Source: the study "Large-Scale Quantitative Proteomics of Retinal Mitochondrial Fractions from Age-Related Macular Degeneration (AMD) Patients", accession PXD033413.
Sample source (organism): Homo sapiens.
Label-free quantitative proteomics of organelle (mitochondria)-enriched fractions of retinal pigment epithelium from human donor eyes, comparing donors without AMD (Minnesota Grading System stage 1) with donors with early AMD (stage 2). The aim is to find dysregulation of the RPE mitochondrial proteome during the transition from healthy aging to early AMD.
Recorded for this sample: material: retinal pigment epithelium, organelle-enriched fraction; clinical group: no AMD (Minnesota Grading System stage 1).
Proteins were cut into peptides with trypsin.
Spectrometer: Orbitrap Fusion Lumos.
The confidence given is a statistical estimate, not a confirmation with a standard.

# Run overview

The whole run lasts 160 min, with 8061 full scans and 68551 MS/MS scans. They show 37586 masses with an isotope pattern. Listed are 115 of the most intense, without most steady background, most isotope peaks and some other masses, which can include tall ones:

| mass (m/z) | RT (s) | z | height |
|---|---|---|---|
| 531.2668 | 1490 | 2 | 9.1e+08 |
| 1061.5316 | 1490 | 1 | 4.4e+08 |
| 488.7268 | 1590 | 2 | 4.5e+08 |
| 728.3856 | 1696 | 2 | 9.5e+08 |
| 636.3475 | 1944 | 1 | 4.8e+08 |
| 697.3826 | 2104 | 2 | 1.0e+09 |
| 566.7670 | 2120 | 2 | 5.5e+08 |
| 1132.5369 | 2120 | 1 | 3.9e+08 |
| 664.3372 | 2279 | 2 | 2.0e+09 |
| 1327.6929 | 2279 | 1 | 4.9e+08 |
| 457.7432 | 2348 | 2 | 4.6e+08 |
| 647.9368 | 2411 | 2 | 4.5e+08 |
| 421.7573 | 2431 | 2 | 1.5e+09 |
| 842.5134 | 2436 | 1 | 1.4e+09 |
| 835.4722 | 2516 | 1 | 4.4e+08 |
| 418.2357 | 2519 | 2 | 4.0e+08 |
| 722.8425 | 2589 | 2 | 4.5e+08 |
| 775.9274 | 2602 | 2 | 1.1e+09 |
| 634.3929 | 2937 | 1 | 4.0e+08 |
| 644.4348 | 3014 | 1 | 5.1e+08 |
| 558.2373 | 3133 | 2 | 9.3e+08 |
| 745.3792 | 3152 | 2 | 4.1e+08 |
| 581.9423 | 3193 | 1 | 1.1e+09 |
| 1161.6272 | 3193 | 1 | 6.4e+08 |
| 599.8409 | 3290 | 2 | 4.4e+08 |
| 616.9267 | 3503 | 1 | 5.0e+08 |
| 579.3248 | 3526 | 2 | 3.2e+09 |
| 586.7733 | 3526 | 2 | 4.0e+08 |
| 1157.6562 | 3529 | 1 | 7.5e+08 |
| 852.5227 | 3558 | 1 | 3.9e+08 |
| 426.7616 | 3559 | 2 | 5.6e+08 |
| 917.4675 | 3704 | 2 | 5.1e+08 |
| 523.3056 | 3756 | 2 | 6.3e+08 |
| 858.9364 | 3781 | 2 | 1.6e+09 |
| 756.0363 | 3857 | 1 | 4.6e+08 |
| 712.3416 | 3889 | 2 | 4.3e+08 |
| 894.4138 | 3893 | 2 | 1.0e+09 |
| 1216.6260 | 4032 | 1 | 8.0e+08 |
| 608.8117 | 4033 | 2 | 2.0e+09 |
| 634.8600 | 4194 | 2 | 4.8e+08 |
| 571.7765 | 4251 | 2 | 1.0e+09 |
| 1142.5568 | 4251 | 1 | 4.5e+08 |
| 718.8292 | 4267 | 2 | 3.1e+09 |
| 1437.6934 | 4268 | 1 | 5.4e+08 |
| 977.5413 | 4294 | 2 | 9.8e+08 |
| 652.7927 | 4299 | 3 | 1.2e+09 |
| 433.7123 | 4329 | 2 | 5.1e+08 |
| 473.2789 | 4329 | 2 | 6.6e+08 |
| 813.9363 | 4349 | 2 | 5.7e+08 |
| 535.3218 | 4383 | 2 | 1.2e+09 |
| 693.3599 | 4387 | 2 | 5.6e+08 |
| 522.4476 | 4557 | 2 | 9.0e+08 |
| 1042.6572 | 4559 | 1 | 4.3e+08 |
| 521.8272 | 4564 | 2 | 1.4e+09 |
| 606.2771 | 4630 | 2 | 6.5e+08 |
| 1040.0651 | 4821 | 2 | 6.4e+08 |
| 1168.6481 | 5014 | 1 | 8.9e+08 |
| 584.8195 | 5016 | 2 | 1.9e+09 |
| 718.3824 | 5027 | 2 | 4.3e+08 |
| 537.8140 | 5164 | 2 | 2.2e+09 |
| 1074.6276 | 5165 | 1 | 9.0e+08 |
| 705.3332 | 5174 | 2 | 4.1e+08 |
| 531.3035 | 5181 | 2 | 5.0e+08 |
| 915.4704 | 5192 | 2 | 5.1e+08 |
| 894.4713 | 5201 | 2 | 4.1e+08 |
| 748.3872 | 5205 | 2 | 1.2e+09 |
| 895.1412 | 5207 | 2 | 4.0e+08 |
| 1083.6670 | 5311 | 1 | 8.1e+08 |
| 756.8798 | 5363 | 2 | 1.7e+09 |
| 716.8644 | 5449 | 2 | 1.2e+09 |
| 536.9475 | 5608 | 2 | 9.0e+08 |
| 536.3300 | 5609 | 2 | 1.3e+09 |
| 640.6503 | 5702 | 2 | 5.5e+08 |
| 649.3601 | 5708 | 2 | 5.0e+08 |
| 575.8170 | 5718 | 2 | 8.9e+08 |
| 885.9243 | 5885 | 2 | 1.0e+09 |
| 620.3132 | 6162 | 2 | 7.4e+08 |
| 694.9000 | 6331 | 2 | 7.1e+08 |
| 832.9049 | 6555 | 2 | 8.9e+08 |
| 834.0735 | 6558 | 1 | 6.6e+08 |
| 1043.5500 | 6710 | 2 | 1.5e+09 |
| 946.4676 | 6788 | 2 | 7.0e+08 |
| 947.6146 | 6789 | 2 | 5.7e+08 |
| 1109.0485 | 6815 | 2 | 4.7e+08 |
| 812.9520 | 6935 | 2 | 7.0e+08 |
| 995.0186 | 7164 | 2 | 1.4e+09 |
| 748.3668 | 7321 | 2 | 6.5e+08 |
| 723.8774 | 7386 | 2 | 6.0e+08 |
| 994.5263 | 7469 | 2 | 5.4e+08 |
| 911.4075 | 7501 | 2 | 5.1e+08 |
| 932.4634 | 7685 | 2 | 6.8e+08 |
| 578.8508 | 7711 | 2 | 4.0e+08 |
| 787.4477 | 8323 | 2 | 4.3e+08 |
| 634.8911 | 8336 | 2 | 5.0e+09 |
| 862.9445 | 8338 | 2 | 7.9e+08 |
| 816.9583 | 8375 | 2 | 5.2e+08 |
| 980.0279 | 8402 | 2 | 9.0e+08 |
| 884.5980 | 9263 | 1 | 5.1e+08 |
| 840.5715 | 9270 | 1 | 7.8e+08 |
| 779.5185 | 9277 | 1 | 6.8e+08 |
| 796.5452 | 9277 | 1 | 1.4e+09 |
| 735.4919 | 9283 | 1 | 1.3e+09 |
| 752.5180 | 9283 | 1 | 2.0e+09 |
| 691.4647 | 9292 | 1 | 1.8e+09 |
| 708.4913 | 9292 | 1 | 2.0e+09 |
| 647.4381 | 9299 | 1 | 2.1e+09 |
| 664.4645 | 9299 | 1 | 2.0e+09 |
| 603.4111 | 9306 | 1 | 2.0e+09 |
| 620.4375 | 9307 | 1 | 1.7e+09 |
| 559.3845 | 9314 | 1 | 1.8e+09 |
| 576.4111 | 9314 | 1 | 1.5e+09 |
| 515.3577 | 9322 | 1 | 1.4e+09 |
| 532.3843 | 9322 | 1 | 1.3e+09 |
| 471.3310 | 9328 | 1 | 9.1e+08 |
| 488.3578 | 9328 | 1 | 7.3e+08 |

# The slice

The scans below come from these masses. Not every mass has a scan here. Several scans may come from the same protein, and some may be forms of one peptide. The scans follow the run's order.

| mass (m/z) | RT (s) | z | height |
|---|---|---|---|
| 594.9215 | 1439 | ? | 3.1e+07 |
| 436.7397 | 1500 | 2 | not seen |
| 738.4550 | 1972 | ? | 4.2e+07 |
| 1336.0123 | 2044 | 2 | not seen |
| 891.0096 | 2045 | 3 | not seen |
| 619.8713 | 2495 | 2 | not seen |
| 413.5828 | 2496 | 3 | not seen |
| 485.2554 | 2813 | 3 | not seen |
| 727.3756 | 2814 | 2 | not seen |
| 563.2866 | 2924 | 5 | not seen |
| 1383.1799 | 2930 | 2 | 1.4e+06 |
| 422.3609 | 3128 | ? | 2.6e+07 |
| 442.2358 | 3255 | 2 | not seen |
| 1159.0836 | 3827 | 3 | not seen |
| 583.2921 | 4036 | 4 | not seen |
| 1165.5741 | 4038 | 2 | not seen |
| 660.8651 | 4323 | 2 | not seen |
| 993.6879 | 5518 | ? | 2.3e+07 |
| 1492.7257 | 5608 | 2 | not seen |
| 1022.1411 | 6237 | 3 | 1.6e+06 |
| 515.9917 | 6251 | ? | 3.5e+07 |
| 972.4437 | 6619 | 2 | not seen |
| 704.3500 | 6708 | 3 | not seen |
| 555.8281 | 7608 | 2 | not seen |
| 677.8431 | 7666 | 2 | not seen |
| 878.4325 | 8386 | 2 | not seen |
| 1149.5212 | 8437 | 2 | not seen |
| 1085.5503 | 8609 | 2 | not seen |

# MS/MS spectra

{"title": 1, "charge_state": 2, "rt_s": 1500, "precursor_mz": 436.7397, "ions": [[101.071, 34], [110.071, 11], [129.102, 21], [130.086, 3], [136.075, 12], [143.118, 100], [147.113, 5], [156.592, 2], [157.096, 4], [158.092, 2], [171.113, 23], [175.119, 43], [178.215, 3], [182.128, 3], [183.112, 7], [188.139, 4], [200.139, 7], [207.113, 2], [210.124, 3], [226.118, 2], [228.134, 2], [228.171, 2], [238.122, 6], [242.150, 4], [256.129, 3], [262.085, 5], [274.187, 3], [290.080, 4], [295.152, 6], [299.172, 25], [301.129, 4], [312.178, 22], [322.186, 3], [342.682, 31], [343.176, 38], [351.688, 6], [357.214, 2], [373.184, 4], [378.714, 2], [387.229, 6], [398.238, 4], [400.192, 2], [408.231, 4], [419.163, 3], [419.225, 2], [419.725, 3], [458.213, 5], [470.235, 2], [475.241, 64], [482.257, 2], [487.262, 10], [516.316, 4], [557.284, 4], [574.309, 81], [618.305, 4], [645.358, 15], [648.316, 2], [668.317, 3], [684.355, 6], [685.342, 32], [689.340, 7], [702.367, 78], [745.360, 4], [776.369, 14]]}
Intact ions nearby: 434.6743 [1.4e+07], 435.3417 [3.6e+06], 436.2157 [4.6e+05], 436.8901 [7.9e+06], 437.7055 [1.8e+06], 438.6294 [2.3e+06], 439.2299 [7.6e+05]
Matches:
* GLQVYHR 0.99
From: Low-density lipoprotein receptor-related protein 2 (LRP2, P98164)
Peak identities:
101.071: immonium Q
110.071: immonium H
136.075: immonium Y
143.118: a2+
158.092: y1-NH3+
171.113: b2+
175.119: y1+
200.139: internal QV-CO
228.134: internal QV
242.150: internal LQ
295.152: y2-NH3+
299.172: b3+
301.129: internal YH
312.178: y2+
343.176: y5-NH3++
351.688: y5++
398.238: b4+
408.231: y6++
458.213: y3-NH3+
475.241: y3+
557.284: y4-NH3+
574.309: y4+
685.342: y5-NH3+
702.367: y5+

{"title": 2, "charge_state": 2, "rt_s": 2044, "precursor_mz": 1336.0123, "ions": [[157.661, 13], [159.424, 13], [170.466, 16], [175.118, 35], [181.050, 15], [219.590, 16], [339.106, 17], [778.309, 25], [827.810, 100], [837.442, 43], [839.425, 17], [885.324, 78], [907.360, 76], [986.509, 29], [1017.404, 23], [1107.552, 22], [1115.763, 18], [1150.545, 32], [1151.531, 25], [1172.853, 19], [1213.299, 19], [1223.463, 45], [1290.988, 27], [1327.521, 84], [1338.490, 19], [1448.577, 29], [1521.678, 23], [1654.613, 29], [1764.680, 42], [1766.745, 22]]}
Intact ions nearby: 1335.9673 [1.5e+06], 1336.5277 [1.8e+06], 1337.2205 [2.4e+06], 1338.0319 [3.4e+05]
Matches:
* WAVC(+57.02)NGVDDC(+57.02)RDNSDEQGC(+57.02)EER 0.90
From: Low-density lipoprotein receptor-related protein 2 (LRP2, P98164)
Peak identities:
175.118: y1+
778.309: y6+
827.810: y13++
885.324: y14++
907.360: y7+
1017.404: b9+
1223.463: y10+
1327.521: precursor-NH3++
1338.490: y11+
1448.577: b12+
1654.613: y13+
1764.680: b15+

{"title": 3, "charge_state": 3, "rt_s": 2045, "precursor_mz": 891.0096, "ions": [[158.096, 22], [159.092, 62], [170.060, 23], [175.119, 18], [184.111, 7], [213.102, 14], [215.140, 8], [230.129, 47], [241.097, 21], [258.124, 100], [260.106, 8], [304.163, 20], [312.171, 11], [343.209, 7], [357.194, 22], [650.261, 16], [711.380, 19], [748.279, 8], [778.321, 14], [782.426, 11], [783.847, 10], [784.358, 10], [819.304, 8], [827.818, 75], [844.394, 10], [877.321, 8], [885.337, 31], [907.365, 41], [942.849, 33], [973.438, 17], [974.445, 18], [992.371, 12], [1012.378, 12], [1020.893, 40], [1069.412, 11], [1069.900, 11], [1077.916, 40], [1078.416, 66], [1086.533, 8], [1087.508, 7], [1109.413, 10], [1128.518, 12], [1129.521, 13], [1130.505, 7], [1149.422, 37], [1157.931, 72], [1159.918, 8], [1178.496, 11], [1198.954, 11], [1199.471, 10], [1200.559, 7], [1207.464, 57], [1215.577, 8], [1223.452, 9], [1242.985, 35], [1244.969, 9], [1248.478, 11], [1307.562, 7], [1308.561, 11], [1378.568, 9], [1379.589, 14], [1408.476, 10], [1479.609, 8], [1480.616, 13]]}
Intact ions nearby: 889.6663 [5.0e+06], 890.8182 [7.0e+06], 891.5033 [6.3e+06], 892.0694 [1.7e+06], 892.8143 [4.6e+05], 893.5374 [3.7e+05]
Same neutral mass as scan 2, in a different charge state and at about the same time. Recurring here: scan 2's y1+, y6+, y7+, y10+, y13++ and y14++.
Matches:
* WAVC(+57.02)NGVDDC(+57.02)RDNSDEQGC(+57.02)EER 0.99
From: Low-density lipoprotein receptor-related protein 2 (LRP2, P98164)
Peak identities:
158.096: y1-NH3+
159.092: immonium W
175.119: y1+
230.129: a2+
258.124: b2+
260.106: internal VC(+57.02)
304.163: y2+
357.194: b3+
650.261: y5+
778.321: y6+
819.304: y13-NH3++
827.818: y13++
885.337: y14++
907.365: y7+
942.849: y15++
992.371: y16++
1012.378: y17-NH3++
1020.893: y17++
1069.412: y18-NH3++
1077.916: y18++
1078.416: y18++ 13C
1109.413: y9+
1149.422: y19-NH3++
1157.931: y19++
1198.954: y20-NH3++
1207.464: y20++
1223.452: y10+
1242.985: y21++

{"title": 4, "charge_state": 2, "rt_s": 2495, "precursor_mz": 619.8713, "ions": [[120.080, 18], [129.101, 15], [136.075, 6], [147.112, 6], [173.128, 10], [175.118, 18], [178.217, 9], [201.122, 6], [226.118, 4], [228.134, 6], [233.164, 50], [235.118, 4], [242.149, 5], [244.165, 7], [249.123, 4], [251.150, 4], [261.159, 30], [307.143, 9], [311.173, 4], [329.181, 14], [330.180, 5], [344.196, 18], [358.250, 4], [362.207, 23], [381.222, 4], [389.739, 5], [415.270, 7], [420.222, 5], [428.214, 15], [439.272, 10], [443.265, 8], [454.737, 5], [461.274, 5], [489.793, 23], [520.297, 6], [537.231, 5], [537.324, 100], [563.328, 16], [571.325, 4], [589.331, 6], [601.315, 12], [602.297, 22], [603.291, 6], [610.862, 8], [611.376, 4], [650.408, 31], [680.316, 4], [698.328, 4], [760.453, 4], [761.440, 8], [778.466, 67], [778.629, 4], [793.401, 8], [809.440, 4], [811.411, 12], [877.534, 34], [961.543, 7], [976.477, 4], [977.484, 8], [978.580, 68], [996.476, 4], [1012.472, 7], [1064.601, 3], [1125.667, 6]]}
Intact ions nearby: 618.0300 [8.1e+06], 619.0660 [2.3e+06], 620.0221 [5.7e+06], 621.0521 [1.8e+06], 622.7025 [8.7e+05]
Matches:
* LFTVQIPHKR 0.99
From: Guanine nucleotide-exchange factor SEC12 (PREB, Q9HCU5)
Peak identities:
120.080: immonium F
173.128: internal TV-CO
175.118: y1+
201.122: internal TV
228.134: internal VQ
233.164: a2+
235.118: internal PH
242.149: internal QI
249.123: internal FT
261.159: b2+
329.181: internal TVQ
344.196: b3-H2O+
362.207: b3+
381.222: y6-NH3++
389.739: y6++
439.272: y7++
443.265: b4-H2O+
461.274: b4+
489.793: y8++
520.297: y4-NH3+
537.324: y4+
563.328: y9++
571.325: b5-H2O+
589.331: b5+
610.862: precursor-H2O++
650.408: y5+
761.440: y6-NH3+
778.466: y6+
877.534: y7+
978.580: y8+

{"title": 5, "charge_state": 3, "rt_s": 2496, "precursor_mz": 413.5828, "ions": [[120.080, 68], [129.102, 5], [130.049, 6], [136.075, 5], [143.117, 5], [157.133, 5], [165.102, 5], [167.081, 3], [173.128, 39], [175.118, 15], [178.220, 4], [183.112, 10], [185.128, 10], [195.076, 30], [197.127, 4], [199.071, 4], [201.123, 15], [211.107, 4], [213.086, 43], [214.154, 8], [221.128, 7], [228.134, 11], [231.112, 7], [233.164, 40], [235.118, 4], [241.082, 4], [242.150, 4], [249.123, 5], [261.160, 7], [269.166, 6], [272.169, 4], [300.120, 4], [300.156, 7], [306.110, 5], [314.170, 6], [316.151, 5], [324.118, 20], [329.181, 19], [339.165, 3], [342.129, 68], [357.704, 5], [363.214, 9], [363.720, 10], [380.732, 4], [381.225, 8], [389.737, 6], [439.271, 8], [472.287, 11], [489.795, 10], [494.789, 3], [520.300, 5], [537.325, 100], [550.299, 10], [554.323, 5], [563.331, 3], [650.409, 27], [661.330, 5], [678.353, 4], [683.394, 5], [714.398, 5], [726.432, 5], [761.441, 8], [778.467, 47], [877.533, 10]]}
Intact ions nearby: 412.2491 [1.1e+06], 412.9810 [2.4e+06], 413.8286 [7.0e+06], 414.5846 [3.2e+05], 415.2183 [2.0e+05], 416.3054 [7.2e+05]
Same neutral mass as scan 4, in a different charge state and at about the same time. Shared peaks include scan 4's y4+, y5+, y6+, y6++, y7+, y7++, y8++ and y9++.
Matches:
* LFTVQIPHKR 0.99
From: Guanine nucleotide-exchange factor SEC12 (PREB, Q9HCU5)
Peak identities:
120.080: immonium F
173.128: internal TV-CO
175.118: y1+
183.112: internal TV-H2O
201.123: internal TV
214.154: internal QI-CO
221.128: internal FT-CO
228.134: internal VQ
231.112: internal FT-H2O
233.164: a2+
235.118: internal PH
242.150: internal QI
249.123: internal FT
261.160: b2+
269.166: y4++
329.181: internal TVQ
363.214: internal PHK
381.225: y6-NH3++
389.737: y6++
439.271: y7++
489.795: y8++
520.300: y4-NH3+
537.325: y4+
554.323: y9-H2O++
563.331: y9++
650.409: y5+
761.441: y6-NH3+
778.467: y6+
877.533: y7+

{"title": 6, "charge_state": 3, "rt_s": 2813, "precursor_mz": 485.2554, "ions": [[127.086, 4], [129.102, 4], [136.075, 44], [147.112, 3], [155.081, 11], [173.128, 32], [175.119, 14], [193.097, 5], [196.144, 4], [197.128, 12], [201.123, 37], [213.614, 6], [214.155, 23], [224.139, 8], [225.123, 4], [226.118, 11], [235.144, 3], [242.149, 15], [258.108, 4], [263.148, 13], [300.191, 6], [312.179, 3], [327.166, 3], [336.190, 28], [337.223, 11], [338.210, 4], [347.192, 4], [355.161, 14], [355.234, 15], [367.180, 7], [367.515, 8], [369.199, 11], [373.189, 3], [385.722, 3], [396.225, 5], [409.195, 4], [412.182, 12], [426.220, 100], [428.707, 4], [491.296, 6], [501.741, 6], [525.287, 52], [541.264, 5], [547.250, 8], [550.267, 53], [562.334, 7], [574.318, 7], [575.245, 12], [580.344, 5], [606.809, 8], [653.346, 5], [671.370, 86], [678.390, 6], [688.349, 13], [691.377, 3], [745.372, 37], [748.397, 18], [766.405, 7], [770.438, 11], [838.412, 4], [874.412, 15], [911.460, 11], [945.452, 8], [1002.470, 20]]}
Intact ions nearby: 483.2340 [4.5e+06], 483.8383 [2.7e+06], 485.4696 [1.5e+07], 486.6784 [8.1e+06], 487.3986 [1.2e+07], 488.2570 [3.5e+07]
Matches:
* QLLPGAEGYVGGHR 0.99
From: Testis-expressed protein 2 (TEX2, Q8IWB9)
Peak identities:
127.086: internal PG-CO
136.075: immonium Y
155.081: internal PG
175.119: y1+
213.614: y4++
214.155: a2+
224.139: b2-H2O+
225.123: b2-NH3+
226.118: internal PGA
242.149: b2+
258.108: internal GAE
263.148: y5++
312.179: y2+
337.223: b3-H2O+
338.210: b3-NH3+
355.161: internal PGAE
355.234: b3+
367.180: y11+++
367.515: y11+++ 13C
369.199: y3+
373.189: y7++
409.195: y4-NH3+
412.182: internal PGAEG
426.220: y4+
428.707: y8-H2O++
491.296: b5-H2O+
501.741: y10++
525.287: y5+
541.264: y11-H2O++
550.267: y11++
562.334: b6-H2O+
575.245: internal PGAEGY
580.344: b6+
606.809: y12++
688.349: y6+
691.377: b7-H2O+
745.372: y7+
748.397: b8-H2O+
766.405: b8+
874.412: y8+
911.460: b9-H2O+
945.452: y9+
1002.470: y10+

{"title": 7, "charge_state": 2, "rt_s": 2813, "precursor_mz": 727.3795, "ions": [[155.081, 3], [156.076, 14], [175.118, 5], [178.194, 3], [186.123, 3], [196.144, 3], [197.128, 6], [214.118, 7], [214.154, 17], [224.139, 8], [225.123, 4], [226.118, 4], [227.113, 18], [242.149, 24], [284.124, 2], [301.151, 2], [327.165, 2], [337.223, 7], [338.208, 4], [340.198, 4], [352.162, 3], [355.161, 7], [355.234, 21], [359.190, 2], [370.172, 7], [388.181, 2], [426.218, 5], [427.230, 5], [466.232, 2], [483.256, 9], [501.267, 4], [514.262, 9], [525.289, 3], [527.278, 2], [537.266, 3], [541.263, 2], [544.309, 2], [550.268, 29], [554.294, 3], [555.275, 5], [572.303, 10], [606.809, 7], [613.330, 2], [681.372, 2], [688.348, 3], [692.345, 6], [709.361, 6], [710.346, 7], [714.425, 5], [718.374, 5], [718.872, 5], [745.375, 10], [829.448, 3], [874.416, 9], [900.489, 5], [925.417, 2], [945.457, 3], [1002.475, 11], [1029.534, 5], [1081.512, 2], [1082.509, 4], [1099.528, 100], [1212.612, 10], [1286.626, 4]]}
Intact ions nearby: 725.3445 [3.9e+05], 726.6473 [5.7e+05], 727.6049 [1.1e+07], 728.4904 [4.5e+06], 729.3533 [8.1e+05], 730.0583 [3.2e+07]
Same neutral mass as scan 6, in a different charge state and at about the same time. Shared peaks include scan 6's y5+, y6+, y7+, y8+, y9+, y10+, y11++ and y12++.
Matches:
* QLLPGAEGYVGGHR 0.99
From: Testis-expressed protein 2 (TEX2, Q8IWB9)
Peak identities:
155.081: internal PG
175.118: y1+
214.118: internal VGG
214.154: a2+
224.139: b2-H2O+
225.123: b2-NH3+
226.118: internal PGA
242.149: b2+
337.223: b3-H2O+
338.208: b3-NH3+
355.161: internal PGAE
355.234: b3+
426.218: y4+
525.289: y5+
541.263: y11-H2O++
550.268: y11++
606.809: y12++
688.348: y6+
718.374: precursor-H2O++
718.872: precursor-NH3++
745.375: y7+
874.416: y8+
945.457: y9+
1002.475: y10+
1081.512: y11-H2O+
1082.509: y11-NH3+
1099.528: y11+
1212.612: y12+

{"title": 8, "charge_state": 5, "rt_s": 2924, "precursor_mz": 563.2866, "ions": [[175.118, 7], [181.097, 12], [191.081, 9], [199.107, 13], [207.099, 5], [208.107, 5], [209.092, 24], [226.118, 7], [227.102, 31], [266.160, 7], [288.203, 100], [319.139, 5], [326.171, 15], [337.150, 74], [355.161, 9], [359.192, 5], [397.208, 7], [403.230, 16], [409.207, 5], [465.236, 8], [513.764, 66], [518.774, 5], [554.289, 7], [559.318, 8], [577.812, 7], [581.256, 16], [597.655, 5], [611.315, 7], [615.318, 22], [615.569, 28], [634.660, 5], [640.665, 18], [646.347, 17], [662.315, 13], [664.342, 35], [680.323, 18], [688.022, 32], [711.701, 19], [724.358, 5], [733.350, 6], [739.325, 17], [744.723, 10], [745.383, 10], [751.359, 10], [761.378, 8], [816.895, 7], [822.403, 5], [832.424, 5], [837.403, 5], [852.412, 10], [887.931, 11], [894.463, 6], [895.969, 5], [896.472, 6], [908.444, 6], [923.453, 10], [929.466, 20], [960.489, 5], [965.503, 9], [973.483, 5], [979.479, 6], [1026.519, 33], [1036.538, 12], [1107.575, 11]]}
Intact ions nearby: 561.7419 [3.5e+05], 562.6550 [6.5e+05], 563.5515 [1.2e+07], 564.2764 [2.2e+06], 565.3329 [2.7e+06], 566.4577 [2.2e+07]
Matches:
* EPQPEVAAAEEEKLHKPPADSGVDLR 0.99
From: Monocarboxylate transporter 4 (SLC16A3, O15427)
Peak identities:
175.118: y1+
199.107: a2+
209.092: b2-H2O+
226.118: internal PQ
227.102: b2+
266.160: internal HK
288.203: y2+
326.171: internal PEV
337.150: b3-H2O+
355.161: b3+
397.208: internal PEVA
403.230: y3+
465.236: y9++
513.764: y10++
559.318: y5+
577.812: y11++
581.256: b5+
597.655: y16+++
640.665: y17+++
646.347: y6+
662.315: b6-H2O+
664.342: y18+++
680.323: b6+
688.022: y19+++
711.701: y20+++
733.350: b7-H2O+
744.723: y21+++
751.359: b7+
761.378: y7+
822.403: b8+
895.969: y16++
896.472: y16++ 13C
929.466: y9+
960.489: y17++
1026.519: y10+
1107.575: y21-H2O++

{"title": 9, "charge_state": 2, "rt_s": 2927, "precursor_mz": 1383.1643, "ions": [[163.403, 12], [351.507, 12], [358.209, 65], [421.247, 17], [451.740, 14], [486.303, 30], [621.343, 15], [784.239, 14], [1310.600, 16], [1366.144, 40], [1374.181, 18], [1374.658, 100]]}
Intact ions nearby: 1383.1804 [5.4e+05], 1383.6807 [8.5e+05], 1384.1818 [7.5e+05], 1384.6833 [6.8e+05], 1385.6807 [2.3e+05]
Matches:
* QPIVSNPC(+57.02)GTNNGGC(+57.02)SHLC(+57.02)LIKPGGK 0.60
From: Low-density lipoprotein receptor-related protein 2 (LRP2, P98164), if the peptide is right
Peak identities:
358.209: y4+
421.247: b4-NH3+
486.303: y5+
621.343: b6-H2O+
1310.600: y25-NH3++
1374.181: precursor-H2O++
1374.658: precursor-NH3++

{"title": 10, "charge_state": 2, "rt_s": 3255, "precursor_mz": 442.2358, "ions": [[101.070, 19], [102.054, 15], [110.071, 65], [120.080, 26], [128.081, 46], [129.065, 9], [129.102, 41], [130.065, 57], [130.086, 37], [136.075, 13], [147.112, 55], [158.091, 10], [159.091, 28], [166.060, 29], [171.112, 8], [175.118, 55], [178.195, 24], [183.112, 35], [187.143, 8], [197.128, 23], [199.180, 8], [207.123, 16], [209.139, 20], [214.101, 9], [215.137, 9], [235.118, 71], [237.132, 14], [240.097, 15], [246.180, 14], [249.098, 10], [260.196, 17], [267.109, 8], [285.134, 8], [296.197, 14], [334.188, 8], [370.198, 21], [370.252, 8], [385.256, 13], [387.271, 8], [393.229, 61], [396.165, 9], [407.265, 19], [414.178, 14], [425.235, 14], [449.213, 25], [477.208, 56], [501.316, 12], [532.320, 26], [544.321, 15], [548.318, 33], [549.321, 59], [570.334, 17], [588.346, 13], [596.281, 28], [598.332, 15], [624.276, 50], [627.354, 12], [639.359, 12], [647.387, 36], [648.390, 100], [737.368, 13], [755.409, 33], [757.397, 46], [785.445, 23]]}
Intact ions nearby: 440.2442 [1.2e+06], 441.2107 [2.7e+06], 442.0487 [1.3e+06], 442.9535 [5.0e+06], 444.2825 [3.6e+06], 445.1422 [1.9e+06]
Matches:
* (-18.01)-EVEHFLK 0.45
From: Monocarboxylate transporter 4 (SLC16A3, O15427) (or a close relative), if the peptide is right
Peak identities:
102.054: immonium E
110.071: immonium H
120.080: immonium F
129.102: y1-H2O+
130.086: y1-NH3+
147.112: y1+
183.112: a2+
260.196: y2+
396.165: internal EHF-H2O
407.265: y3+
414.178: internal EHF
449.213: a4+
477.208: b4+
544.321: y4+
596.281: a5+
624.276: b5+
737.368: b6+
755.409: y6-NH3+

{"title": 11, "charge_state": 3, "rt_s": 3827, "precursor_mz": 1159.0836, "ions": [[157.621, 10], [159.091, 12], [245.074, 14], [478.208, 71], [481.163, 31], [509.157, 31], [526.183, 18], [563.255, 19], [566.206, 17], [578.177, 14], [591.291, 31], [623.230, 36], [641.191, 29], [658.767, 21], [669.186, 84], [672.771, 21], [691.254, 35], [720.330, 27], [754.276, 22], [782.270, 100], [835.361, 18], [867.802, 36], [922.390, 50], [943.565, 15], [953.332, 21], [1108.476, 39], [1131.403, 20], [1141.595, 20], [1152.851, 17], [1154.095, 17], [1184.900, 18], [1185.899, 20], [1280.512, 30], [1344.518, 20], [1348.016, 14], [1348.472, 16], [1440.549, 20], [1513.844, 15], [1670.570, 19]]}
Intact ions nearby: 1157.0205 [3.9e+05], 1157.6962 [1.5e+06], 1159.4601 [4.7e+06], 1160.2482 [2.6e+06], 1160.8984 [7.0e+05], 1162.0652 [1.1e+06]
Matches:
* C(+57.02)GN(-17.03)GHC(+57.02)IPHDNVC(+57.02)DDADDC(+57.02)GDWSDELGC(+57.02)NK 0.70
From: Low-density lipoprotein receptor-related protein 2 (LRP2, P98164), if the peptide is right
Peak identities:
159.091: immonium W
245.074: internal DE
478.208: y4+
481.163: a5+
509.157: b5+
563.255: internal PHDNV
566.206: b10++
591.291: y5+
623.230: b11++
641.191: a6+
669.186: b6+
672.771: b12++
720.330: y6+
754.276: a7+
782.270: b7+
835.361: y7+
867.802: b15++
922.390: y8+
1108.476: y9+
1131.403: b10+
1280.512: y11+
1344.518: b12+
1440.549: y12+

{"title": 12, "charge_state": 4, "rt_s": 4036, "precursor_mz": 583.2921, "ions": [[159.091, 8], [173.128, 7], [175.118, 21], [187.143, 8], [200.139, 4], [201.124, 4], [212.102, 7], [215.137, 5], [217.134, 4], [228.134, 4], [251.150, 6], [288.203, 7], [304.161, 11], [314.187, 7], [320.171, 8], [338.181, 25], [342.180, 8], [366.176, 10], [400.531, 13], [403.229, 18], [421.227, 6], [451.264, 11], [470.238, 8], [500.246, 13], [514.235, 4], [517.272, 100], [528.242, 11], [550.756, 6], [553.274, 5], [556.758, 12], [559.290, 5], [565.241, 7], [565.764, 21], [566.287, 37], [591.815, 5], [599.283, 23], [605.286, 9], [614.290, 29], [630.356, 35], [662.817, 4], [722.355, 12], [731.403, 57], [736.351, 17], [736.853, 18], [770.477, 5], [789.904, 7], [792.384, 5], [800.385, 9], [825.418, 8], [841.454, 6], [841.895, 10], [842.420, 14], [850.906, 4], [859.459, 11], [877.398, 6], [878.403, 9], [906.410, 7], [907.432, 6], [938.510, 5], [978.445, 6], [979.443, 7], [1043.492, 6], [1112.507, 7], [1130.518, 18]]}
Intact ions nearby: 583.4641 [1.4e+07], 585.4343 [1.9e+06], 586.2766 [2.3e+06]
Matches:
* SLHLDPENHSPPFQTINVER 0.99
From: Low-density lipoprotein receptor-related protein 2 (LRP2, P98164)
Peak identities:
173.128: a2+
175.118: y1+
187.143: internal TI-CO
200.139: internal IN-CO
201.124: b2+
215.137: internal TI
217.134: b4-H2O++
228.134: internal IN
251.150: internal LH
304.161: y2+
320.171: b3-H2O+
338.181: b3+
342.180: internal PPF
366.176: internal HLD
403.229: y3+
421.227: y7-H2O++
451.264: b4+
470.238: internal PPFQ
500.246: y4-NH3+
517.272: y4+
556.758: b10-H2O++
565.764: b10++
566.287: b5+
591.815: y10-H2O++
605.286: b11-H2O++
614.290: b11++
630.356: y5+
662.817: b12++
731.403: y6+
736.351: b13++
736.853: b13++ 13C
792.384: b7+
800.385: b14++
841.454: y7-H2O+
841.895: b15-H2O++
850.906: b15++
859.459: y7+
1043.492: b9+
1112.507: b10-H2O+
1130.518: b10+

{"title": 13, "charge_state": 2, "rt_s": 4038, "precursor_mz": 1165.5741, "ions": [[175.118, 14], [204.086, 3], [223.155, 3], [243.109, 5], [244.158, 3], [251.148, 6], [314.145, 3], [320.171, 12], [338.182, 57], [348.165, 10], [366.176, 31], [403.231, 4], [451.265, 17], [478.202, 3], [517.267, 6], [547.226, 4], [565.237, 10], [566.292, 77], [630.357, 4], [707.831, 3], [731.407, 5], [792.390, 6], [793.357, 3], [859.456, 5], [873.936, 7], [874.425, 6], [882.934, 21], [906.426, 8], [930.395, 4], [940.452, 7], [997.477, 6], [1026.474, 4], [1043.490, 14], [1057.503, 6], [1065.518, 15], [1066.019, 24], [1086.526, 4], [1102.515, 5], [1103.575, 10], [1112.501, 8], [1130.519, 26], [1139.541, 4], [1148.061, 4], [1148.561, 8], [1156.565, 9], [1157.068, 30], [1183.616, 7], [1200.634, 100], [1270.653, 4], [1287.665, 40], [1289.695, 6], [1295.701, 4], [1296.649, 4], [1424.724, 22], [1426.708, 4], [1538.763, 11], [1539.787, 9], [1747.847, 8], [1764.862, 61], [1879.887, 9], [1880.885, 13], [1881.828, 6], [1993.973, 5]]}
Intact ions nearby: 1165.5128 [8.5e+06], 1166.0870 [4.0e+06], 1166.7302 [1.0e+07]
Same neutral mass as scan 12, in a different charge state and at about the same time. Shared peaks include that scan's b9+, b10+, y1+, y3+, y4+, y5+, y6+ and y7+.
Matches:
* SLHLDPENHSPPFQTINVER 0.99
From: Low-density lipoprotein receptor-related protein 2 (LRP2, P98164)
Peak identities:
175.118: y1+
223.155: internal LH-CO
251.148: internal LH
320.171: b3-H2O+
338.182: b3+
366.176: internal HLD
403.231: y3+
451.265: b4+
478.202: internal PENH
517.267: y4+
565.237: internal PENHS
566.292: b5+
630.357: y5+
731.407: y6+
792.390: b7+
859.456: y7+
873.936: y15-H2O++
874.425: y15-NH3++
882.934: y15++
906.426: b8+
940.452: y16++
1043.490: b9+
1065.518: y18++
1066.019: y18++ 13C
1103.575: y9+
1112.501: b10-H2O+
1130.519: b10+
1156.565: precursor-H2O++
1157.068: precursor-NH3++
1183.616: y10-NH3+
1200.634: y10+
1287.665: y11+
1424.724: y12+
1538.763: y13+
1747.847: y15-NH3+
1764.862: y15+
1879.887: y16+
1880.885: y16+ 13C

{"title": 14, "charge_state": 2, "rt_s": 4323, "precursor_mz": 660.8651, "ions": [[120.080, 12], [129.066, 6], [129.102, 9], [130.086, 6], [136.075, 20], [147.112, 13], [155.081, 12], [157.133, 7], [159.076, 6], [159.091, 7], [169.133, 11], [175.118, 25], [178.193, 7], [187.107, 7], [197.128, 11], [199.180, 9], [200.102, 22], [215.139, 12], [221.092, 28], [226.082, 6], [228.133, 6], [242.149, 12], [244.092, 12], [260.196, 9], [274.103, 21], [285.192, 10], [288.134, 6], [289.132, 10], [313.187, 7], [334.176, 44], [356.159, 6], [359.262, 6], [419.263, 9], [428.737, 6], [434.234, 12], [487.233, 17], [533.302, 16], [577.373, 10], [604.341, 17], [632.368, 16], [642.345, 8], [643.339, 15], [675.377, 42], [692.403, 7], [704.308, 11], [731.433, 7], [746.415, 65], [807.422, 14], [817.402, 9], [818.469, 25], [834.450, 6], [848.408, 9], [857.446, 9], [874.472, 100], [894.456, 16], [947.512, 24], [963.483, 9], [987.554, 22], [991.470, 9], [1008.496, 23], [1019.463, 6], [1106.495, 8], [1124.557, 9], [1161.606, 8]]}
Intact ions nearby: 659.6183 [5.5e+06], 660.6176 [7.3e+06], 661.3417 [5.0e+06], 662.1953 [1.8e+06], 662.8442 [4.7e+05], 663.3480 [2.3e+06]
Matches:
* YGLIQAAAVATSR 0.99
From: Plexin-B1 (PLXNB1, O43157)
Peak identities:
136.075: immonium Y
175.118: y1+
200.102: internal QA
221.092: b2+
242.149: internal IQ
313.187: internal IQA
334.176: b3+
428.737: y9-H2O++
434.234: y4+
533.302: y5+
604.341: y6+
675.377: y7+
746.415: y8+
857.446: y9-NH3+
874.472: y9+
987.554: y10+

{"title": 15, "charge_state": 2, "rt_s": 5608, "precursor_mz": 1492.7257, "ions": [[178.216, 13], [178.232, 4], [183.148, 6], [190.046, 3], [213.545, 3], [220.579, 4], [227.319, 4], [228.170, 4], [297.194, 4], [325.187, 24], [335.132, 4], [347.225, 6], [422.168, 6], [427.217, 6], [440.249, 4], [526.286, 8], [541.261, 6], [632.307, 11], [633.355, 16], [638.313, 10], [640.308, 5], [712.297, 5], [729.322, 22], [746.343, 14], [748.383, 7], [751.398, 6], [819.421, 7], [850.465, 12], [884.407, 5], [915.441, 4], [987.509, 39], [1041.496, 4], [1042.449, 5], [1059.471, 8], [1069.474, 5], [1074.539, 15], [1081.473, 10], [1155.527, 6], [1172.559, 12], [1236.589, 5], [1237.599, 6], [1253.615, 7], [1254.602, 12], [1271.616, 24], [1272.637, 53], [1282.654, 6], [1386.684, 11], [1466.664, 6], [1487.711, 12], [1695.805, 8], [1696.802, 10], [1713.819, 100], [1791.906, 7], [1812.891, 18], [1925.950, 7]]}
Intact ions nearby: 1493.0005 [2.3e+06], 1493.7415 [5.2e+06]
Matches:
* NYGSPINPSEIVPETNPTSPAADGTQVTK 0.99
From: Low-density lipoprotein receptor-related protein 2 (LRP2, P98164)
Peak identities:
325.187: internal PIN
335.132: b3+
347.225: y3+
422.168: b4+
427.217: internal PSEI
526.286: internal PSEIV
632.307: b6+
633.355: y6+
638.313: internal PINPSE
729.322: b7-NH3+
746.343: b7+
748.383: y7+
819.421: y8+
987.509: y10+
1042.449: b10-NH3+
1059.471: b10+
1074.539: y11+
1155.527: b11-NH3+
1172.559: b11+
1253.615: b12-H2O+
1254.602: b12-NH3+
1271.616: b12+
1272.637: y13+
1386.684: y14+
1487.711: y15+
1695.805: b16-NH3+
1696.802: y17-NH3+
1713.819: y17+
1812.891: y18+
1925.950: y19+

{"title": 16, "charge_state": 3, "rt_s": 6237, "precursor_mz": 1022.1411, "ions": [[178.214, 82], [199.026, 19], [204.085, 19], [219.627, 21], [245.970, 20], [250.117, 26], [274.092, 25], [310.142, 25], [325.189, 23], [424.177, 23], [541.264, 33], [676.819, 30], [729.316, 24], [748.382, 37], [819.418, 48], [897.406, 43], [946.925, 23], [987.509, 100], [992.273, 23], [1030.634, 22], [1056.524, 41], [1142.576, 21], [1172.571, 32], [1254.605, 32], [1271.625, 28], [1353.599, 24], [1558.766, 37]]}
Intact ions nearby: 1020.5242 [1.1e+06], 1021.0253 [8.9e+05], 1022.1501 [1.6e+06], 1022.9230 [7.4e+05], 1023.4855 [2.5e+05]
Against scan 15, the neutral mass is about 79.96 Da heavier. Shared peaks include that scan's b11+, b12+, y7+, y8+ and y10+.
Matches:
* NYGSPINPSEIVPETNPTS(+79.97)PAADGTQVTK 0.85
From: Low-density lipoprotein receptor-related protein 2 (LRP2, P98164)
Peak identities:
250.117: a2+
325.189: internal PIN
676.819: y13++
729.316: b7-NH3+
748.382: y7+
819.418: y8+
897.406: y17++
946.925: y18++
987.509: y10+
1056.524: y11-H3PO4+
1172.571: b11+
1254.605: b12-NH3+
1271.625: b12+

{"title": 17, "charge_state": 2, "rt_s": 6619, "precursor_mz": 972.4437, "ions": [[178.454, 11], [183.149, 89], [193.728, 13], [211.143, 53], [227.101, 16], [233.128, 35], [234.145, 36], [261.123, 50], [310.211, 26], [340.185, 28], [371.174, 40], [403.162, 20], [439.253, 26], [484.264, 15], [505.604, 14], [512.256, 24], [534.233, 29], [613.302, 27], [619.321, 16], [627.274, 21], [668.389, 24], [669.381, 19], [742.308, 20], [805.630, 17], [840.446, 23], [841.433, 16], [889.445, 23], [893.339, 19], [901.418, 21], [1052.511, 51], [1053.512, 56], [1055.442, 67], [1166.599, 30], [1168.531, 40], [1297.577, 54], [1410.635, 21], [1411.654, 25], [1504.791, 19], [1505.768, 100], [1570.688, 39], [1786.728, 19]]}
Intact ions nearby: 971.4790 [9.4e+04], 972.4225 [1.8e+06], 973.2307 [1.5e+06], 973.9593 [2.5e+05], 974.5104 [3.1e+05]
Matches:
* YPIC(+57.02)IELGQQDDFMSK 0.99
From: Testis-expressed protein 2 (TEX2, Q8IWB9)
Peak identities:
233.128: a2+
234.145: y2+
261.123: b2+
371.174: internal PIC(+57.02)
403.162: internal C(+57.02)IE
512.256: y4+
534.233: b4+
613.302: internal PIC(+57.02)IE
627.274: y5+
742.308: y6+
889.445: b7+
1055.442: y9+
1168.531: y10+
1297.577: y11+
1410.635: y12+
1570.688: y13+

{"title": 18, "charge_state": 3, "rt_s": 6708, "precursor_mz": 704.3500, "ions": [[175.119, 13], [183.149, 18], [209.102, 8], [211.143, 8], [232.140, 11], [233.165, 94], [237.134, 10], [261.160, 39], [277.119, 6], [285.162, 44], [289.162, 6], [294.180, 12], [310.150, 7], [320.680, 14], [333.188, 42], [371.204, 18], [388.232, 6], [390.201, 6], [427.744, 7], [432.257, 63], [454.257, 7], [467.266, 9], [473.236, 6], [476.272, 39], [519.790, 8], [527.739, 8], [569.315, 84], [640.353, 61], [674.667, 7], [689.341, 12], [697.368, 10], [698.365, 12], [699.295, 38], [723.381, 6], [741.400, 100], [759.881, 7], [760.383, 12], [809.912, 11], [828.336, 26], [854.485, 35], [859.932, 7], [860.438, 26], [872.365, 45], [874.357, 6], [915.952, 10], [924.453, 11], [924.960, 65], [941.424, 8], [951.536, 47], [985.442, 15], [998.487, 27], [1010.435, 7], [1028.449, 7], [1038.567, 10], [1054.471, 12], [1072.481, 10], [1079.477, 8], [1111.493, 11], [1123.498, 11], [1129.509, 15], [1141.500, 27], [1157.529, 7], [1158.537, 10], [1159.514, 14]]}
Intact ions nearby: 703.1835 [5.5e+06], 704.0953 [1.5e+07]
Matches: unidentified

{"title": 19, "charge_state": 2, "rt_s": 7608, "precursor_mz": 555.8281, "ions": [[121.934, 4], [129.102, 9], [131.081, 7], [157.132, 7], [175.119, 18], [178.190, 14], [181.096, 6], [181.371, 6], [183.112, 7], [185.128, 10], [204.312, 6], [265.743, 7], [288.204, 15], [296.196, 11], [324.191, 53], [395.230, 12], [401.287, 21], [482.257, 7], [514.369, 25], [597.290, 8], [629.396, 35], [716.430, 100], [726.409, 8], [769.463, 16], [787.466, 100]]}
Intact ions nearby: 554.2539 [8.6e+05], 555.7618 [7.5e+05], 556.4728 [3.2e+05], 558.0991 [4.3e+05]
Matches:
* (-17.03)-QVIASDLIIR 0.99
From: Low-density lipoprotein receptor-related protein 2 (LRP2, P98164)
Peak identities:
157.132: internal IA-CO
175.119: y1+
183.112: a2+
185.128: internal IA
288.204: y2+
296.196: a3+
324.191: b3+
395.230: b4+
401.287: y3+
482.257: b5+
514.369: y4+
597.290: b6+
629.396: y5+
716.430: y6+
769.463: y7-H2O+
787.466: y7+

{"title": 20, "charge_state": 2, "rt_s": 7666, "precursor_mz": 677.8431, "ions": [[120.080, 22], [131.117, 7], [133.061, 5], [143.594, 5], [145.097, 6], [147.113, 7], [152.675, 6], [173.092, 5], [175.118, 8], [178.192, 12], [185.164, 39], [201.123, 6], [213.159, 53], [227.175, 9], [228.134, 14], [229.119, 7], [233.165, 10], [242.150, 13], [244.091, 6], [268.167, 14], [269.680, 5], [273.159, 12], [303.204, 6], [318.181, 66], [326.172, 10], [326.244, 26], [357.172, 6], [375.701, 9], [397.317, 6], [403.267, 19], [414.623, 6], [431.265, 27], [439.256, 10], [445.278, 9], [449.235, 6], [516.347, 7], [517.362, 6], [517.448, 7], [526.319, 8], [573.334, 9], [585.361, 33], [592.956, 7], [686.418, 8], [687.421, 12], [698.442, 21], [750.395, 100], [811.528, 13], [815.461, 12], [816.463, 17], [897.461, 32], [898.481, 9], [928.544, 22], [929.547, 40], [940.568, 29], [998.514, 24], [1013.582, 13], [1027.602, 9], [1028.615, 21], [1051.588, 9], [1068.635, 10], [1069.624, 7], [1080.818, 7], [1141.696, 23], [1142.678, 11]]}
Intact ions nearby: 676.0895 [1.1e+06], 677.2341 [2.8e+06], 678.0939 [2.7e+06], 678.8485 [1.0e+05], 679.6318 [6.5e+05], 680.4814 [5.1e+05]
Matches:
* LDQTFPFSLMR 0.99
From: Rhomboid domain-containing protein 2 (RHBDD2, Q6NTF9)
Peak identities:
120.080: immonium F
175.118: y1+
201.123: a2+
229.119: b2+
357.172: b3+
375.701: y6++
449.235: y7++
750.395: y6+
897.461: y7+
998.514: y8+
Another precursor seems to contribute: VLLVLELQGLQK (2+), giving y1+ 147.113, b2+ 213.159, b3+ 326.244, y4+ 445.278, y5+ 573.334, y6+ 686.418, y7+ 815.461, y8+ 928.544

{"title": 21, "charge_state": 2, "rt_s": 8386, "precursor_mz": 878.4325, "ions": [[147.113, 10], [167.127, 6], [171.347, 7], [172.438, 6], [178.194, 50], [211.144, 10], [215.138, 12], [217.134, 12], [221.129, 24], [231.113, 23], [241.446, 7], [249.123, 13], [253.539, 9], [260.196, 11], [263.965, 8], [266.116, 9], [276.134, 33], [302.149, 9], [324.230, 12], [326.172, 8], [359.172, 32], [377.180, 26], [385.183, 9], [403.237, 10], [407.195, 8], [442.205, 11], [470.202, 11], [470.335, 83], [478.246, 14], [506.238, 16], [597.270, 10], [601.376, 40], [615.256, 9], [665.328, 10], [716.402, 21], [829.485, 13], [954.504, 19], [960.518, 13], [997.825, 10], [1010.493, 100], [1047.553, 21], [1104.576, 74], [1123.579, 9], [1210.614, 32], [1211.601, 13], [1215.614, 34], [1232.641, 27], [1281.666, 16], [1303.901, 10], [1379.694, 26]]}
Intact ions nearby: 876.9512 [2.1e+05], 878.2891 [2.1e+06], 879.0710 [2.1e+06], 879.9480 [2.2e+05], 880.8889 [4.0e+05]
Matches:
* ELTMASLPFTFDVER 0.90
From: 5'-3' exoribonuclease 2 (XRN2, Q9H0D6)
Peak identities:
215.138: a2+
326.172: b3-H2O+
403.237: y3+
665.328: y5+
1010.493: y8+
1123.579: y9+
1210.614: y10+
1281.666: y11+

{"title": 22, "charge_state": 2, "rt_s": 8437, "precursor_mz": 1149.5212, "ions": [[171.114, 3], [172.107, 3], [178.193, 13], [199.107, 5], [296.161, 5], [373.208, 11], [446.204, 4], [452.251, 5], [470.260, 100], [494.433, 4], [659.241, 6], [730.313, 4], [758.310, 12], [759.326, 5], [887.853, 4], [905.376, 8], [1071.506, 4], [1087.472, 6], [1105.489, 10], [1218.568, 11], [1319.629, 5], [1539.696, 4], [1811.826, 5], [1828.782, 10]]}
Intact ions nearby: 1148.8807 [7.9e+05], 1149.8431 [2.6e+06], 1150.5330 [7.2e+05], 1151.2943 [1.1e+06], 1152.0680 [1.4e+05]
Matches:
* HGGEDYVFSLLTGYC(+57.02)EPPTGV 0.90
From: Cytochrome c1, heme protein, mitochondrial (CYC1, P08574)
Peak identities:
171.114: internal PT-CO
199.107: internal PT
296.161: internal PPT
373.208: y4+
452.251: y5-H2O+
470.260: y5+
659.241: b6+
730.313: a7+
758.310: b7+
759.326: y7+
905.376: b8+
1087.472: b10-H2O+
1105.489: b10+
1218.568: b11+
1319.629: b12+
1539.696: b14+
1828.782: b16+

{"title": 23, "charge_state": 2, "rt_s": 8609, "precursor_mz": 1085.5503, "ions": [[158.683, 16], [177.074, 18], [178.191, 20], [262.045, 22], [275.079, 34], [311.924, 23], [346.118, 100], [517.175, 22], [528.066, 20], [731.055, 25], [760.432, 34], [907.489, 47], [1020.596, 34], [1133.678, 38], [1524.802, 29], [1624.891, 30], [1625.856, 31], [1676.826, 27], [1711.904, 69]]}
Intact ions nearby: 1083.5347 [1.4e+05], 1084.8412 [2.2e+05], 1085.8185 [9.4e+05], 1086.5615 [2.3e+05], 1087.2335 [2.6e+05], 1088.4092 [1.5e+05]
Matches:
* NC(+57.02)AISTENFLIFALSNSLR 0.90
From: Low-density lipoprotein receptor-related protein 2 (LRP2, P98164)
Peak identities:
275.079: b2+
346.118: b3+
760.432: y7+
907.489: y8+
1020.596: y9+
1133.678: y10+
1624.891: y14+
1711.904: y15+

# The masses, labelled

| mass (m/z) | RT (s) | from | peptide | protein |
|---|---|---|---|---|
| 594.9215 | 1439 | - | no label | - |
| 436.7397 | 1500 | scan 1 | GLQVYHR | LRP2 |
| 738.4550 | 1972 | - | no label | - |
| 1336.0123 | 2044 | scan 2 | WAVC(+57.02)NGVDDC(+57.02)RDNSDEQGC(+57.02)EER | LRP2 |
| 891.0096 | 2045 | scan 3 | WAVC(+57.02)NGVDDC(+57.02)RDNSDEQGC(+57.02)EER | LRP2 |
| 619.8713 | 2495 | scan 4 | LFTVQIPHKR | PREB |
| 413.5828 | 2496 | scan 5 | LFTVQIPHKR | PREB |
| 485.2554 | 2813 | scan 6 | QLLPGAEGYVGGHR | TEX2 |
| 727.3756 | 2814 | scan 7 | QLLPGAEGYVGGHR | TEX2 |
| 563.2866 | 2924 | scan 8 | EPQPEVAAAEEEKLHKPPADSGVDLR | SLC16A3 |
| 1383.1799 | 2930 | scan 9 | QPIVSNPC(+57.02)GTNNGGC(+57.02)SHLC(+57.02)LIKPGGK (uncertain) | LRP2, if the peptide is right |
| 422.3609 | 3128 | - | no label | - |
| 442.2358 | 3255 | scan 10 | (-18.01)-EVEHFLK (only a guess) | SLC16A3 (or a close relative), if the peptide is right |
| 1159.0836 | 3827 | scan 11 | C(+57.02)GN(-17.03)GHC(+57.02)IPHDNVC(+57.02)DDADDC(+57.02)GDWSDELGC(+57.02)NK (uncertain) | LRP2, if the peptide is right |
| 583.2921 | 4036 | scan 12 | SLHLDPENHSPPFQTINVER | LRP2 |
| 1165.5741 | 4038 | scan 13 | SLHLDPENHSPPFQTINVER | LRP2 |
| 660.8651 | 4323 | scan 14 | YGLIQAAAVATSR | PLXNB1 |
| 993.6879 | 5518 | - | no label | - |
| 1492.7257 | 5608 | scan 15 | NYGSPINPSEIVPETNPTSPAADGTQVTK | LRP2 |
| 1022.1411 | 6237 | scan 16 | NYGSPINPSEIVPETNPTS(+79.97)PAADGTQVTK | LRP2 |
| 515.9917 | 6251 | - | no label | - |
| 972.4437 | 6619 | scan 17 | YPIC(+57.02)IELGQQDDFMSK | TEX2 |
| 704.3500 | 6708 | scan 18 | no label | - |
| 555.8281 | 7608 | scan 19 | (-17.03)-QVIASDLIIR | LRP2 |
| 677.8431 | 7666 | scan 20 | LDQTFPFSLMR | RHBDD2 |
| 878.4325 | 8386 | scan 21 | ELTMASLPFTFDVER | XRN2 |
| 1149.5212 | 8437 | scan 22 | HGGEDYVFSLLTGYC(+57.02)EPPTGV | CYC1 |
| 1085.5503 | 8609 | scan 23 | NC(+57.02)AISTENFLIFALSNSLR | LRP2 |

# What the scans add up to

- Scans 1, 2, 3, 12, 13, 15, 16, 19 and 23: 6 peptides of Low-density lipoprotein receptor-related protein 2 (LRP2, P98164). These scans cover residues 1634-1643, 2006-2012, 2381-2419, 3696-3717 and 4551-4579 of its 4655 residues. Scans 9 and 11 may belong here too.
- Scans 6, 7 and 17: 2 peptides of Testis-expressed protein 2 (TEX2, Q8IWB9). These scans cover residues 633-648 and 970-983 of its 1127 residues.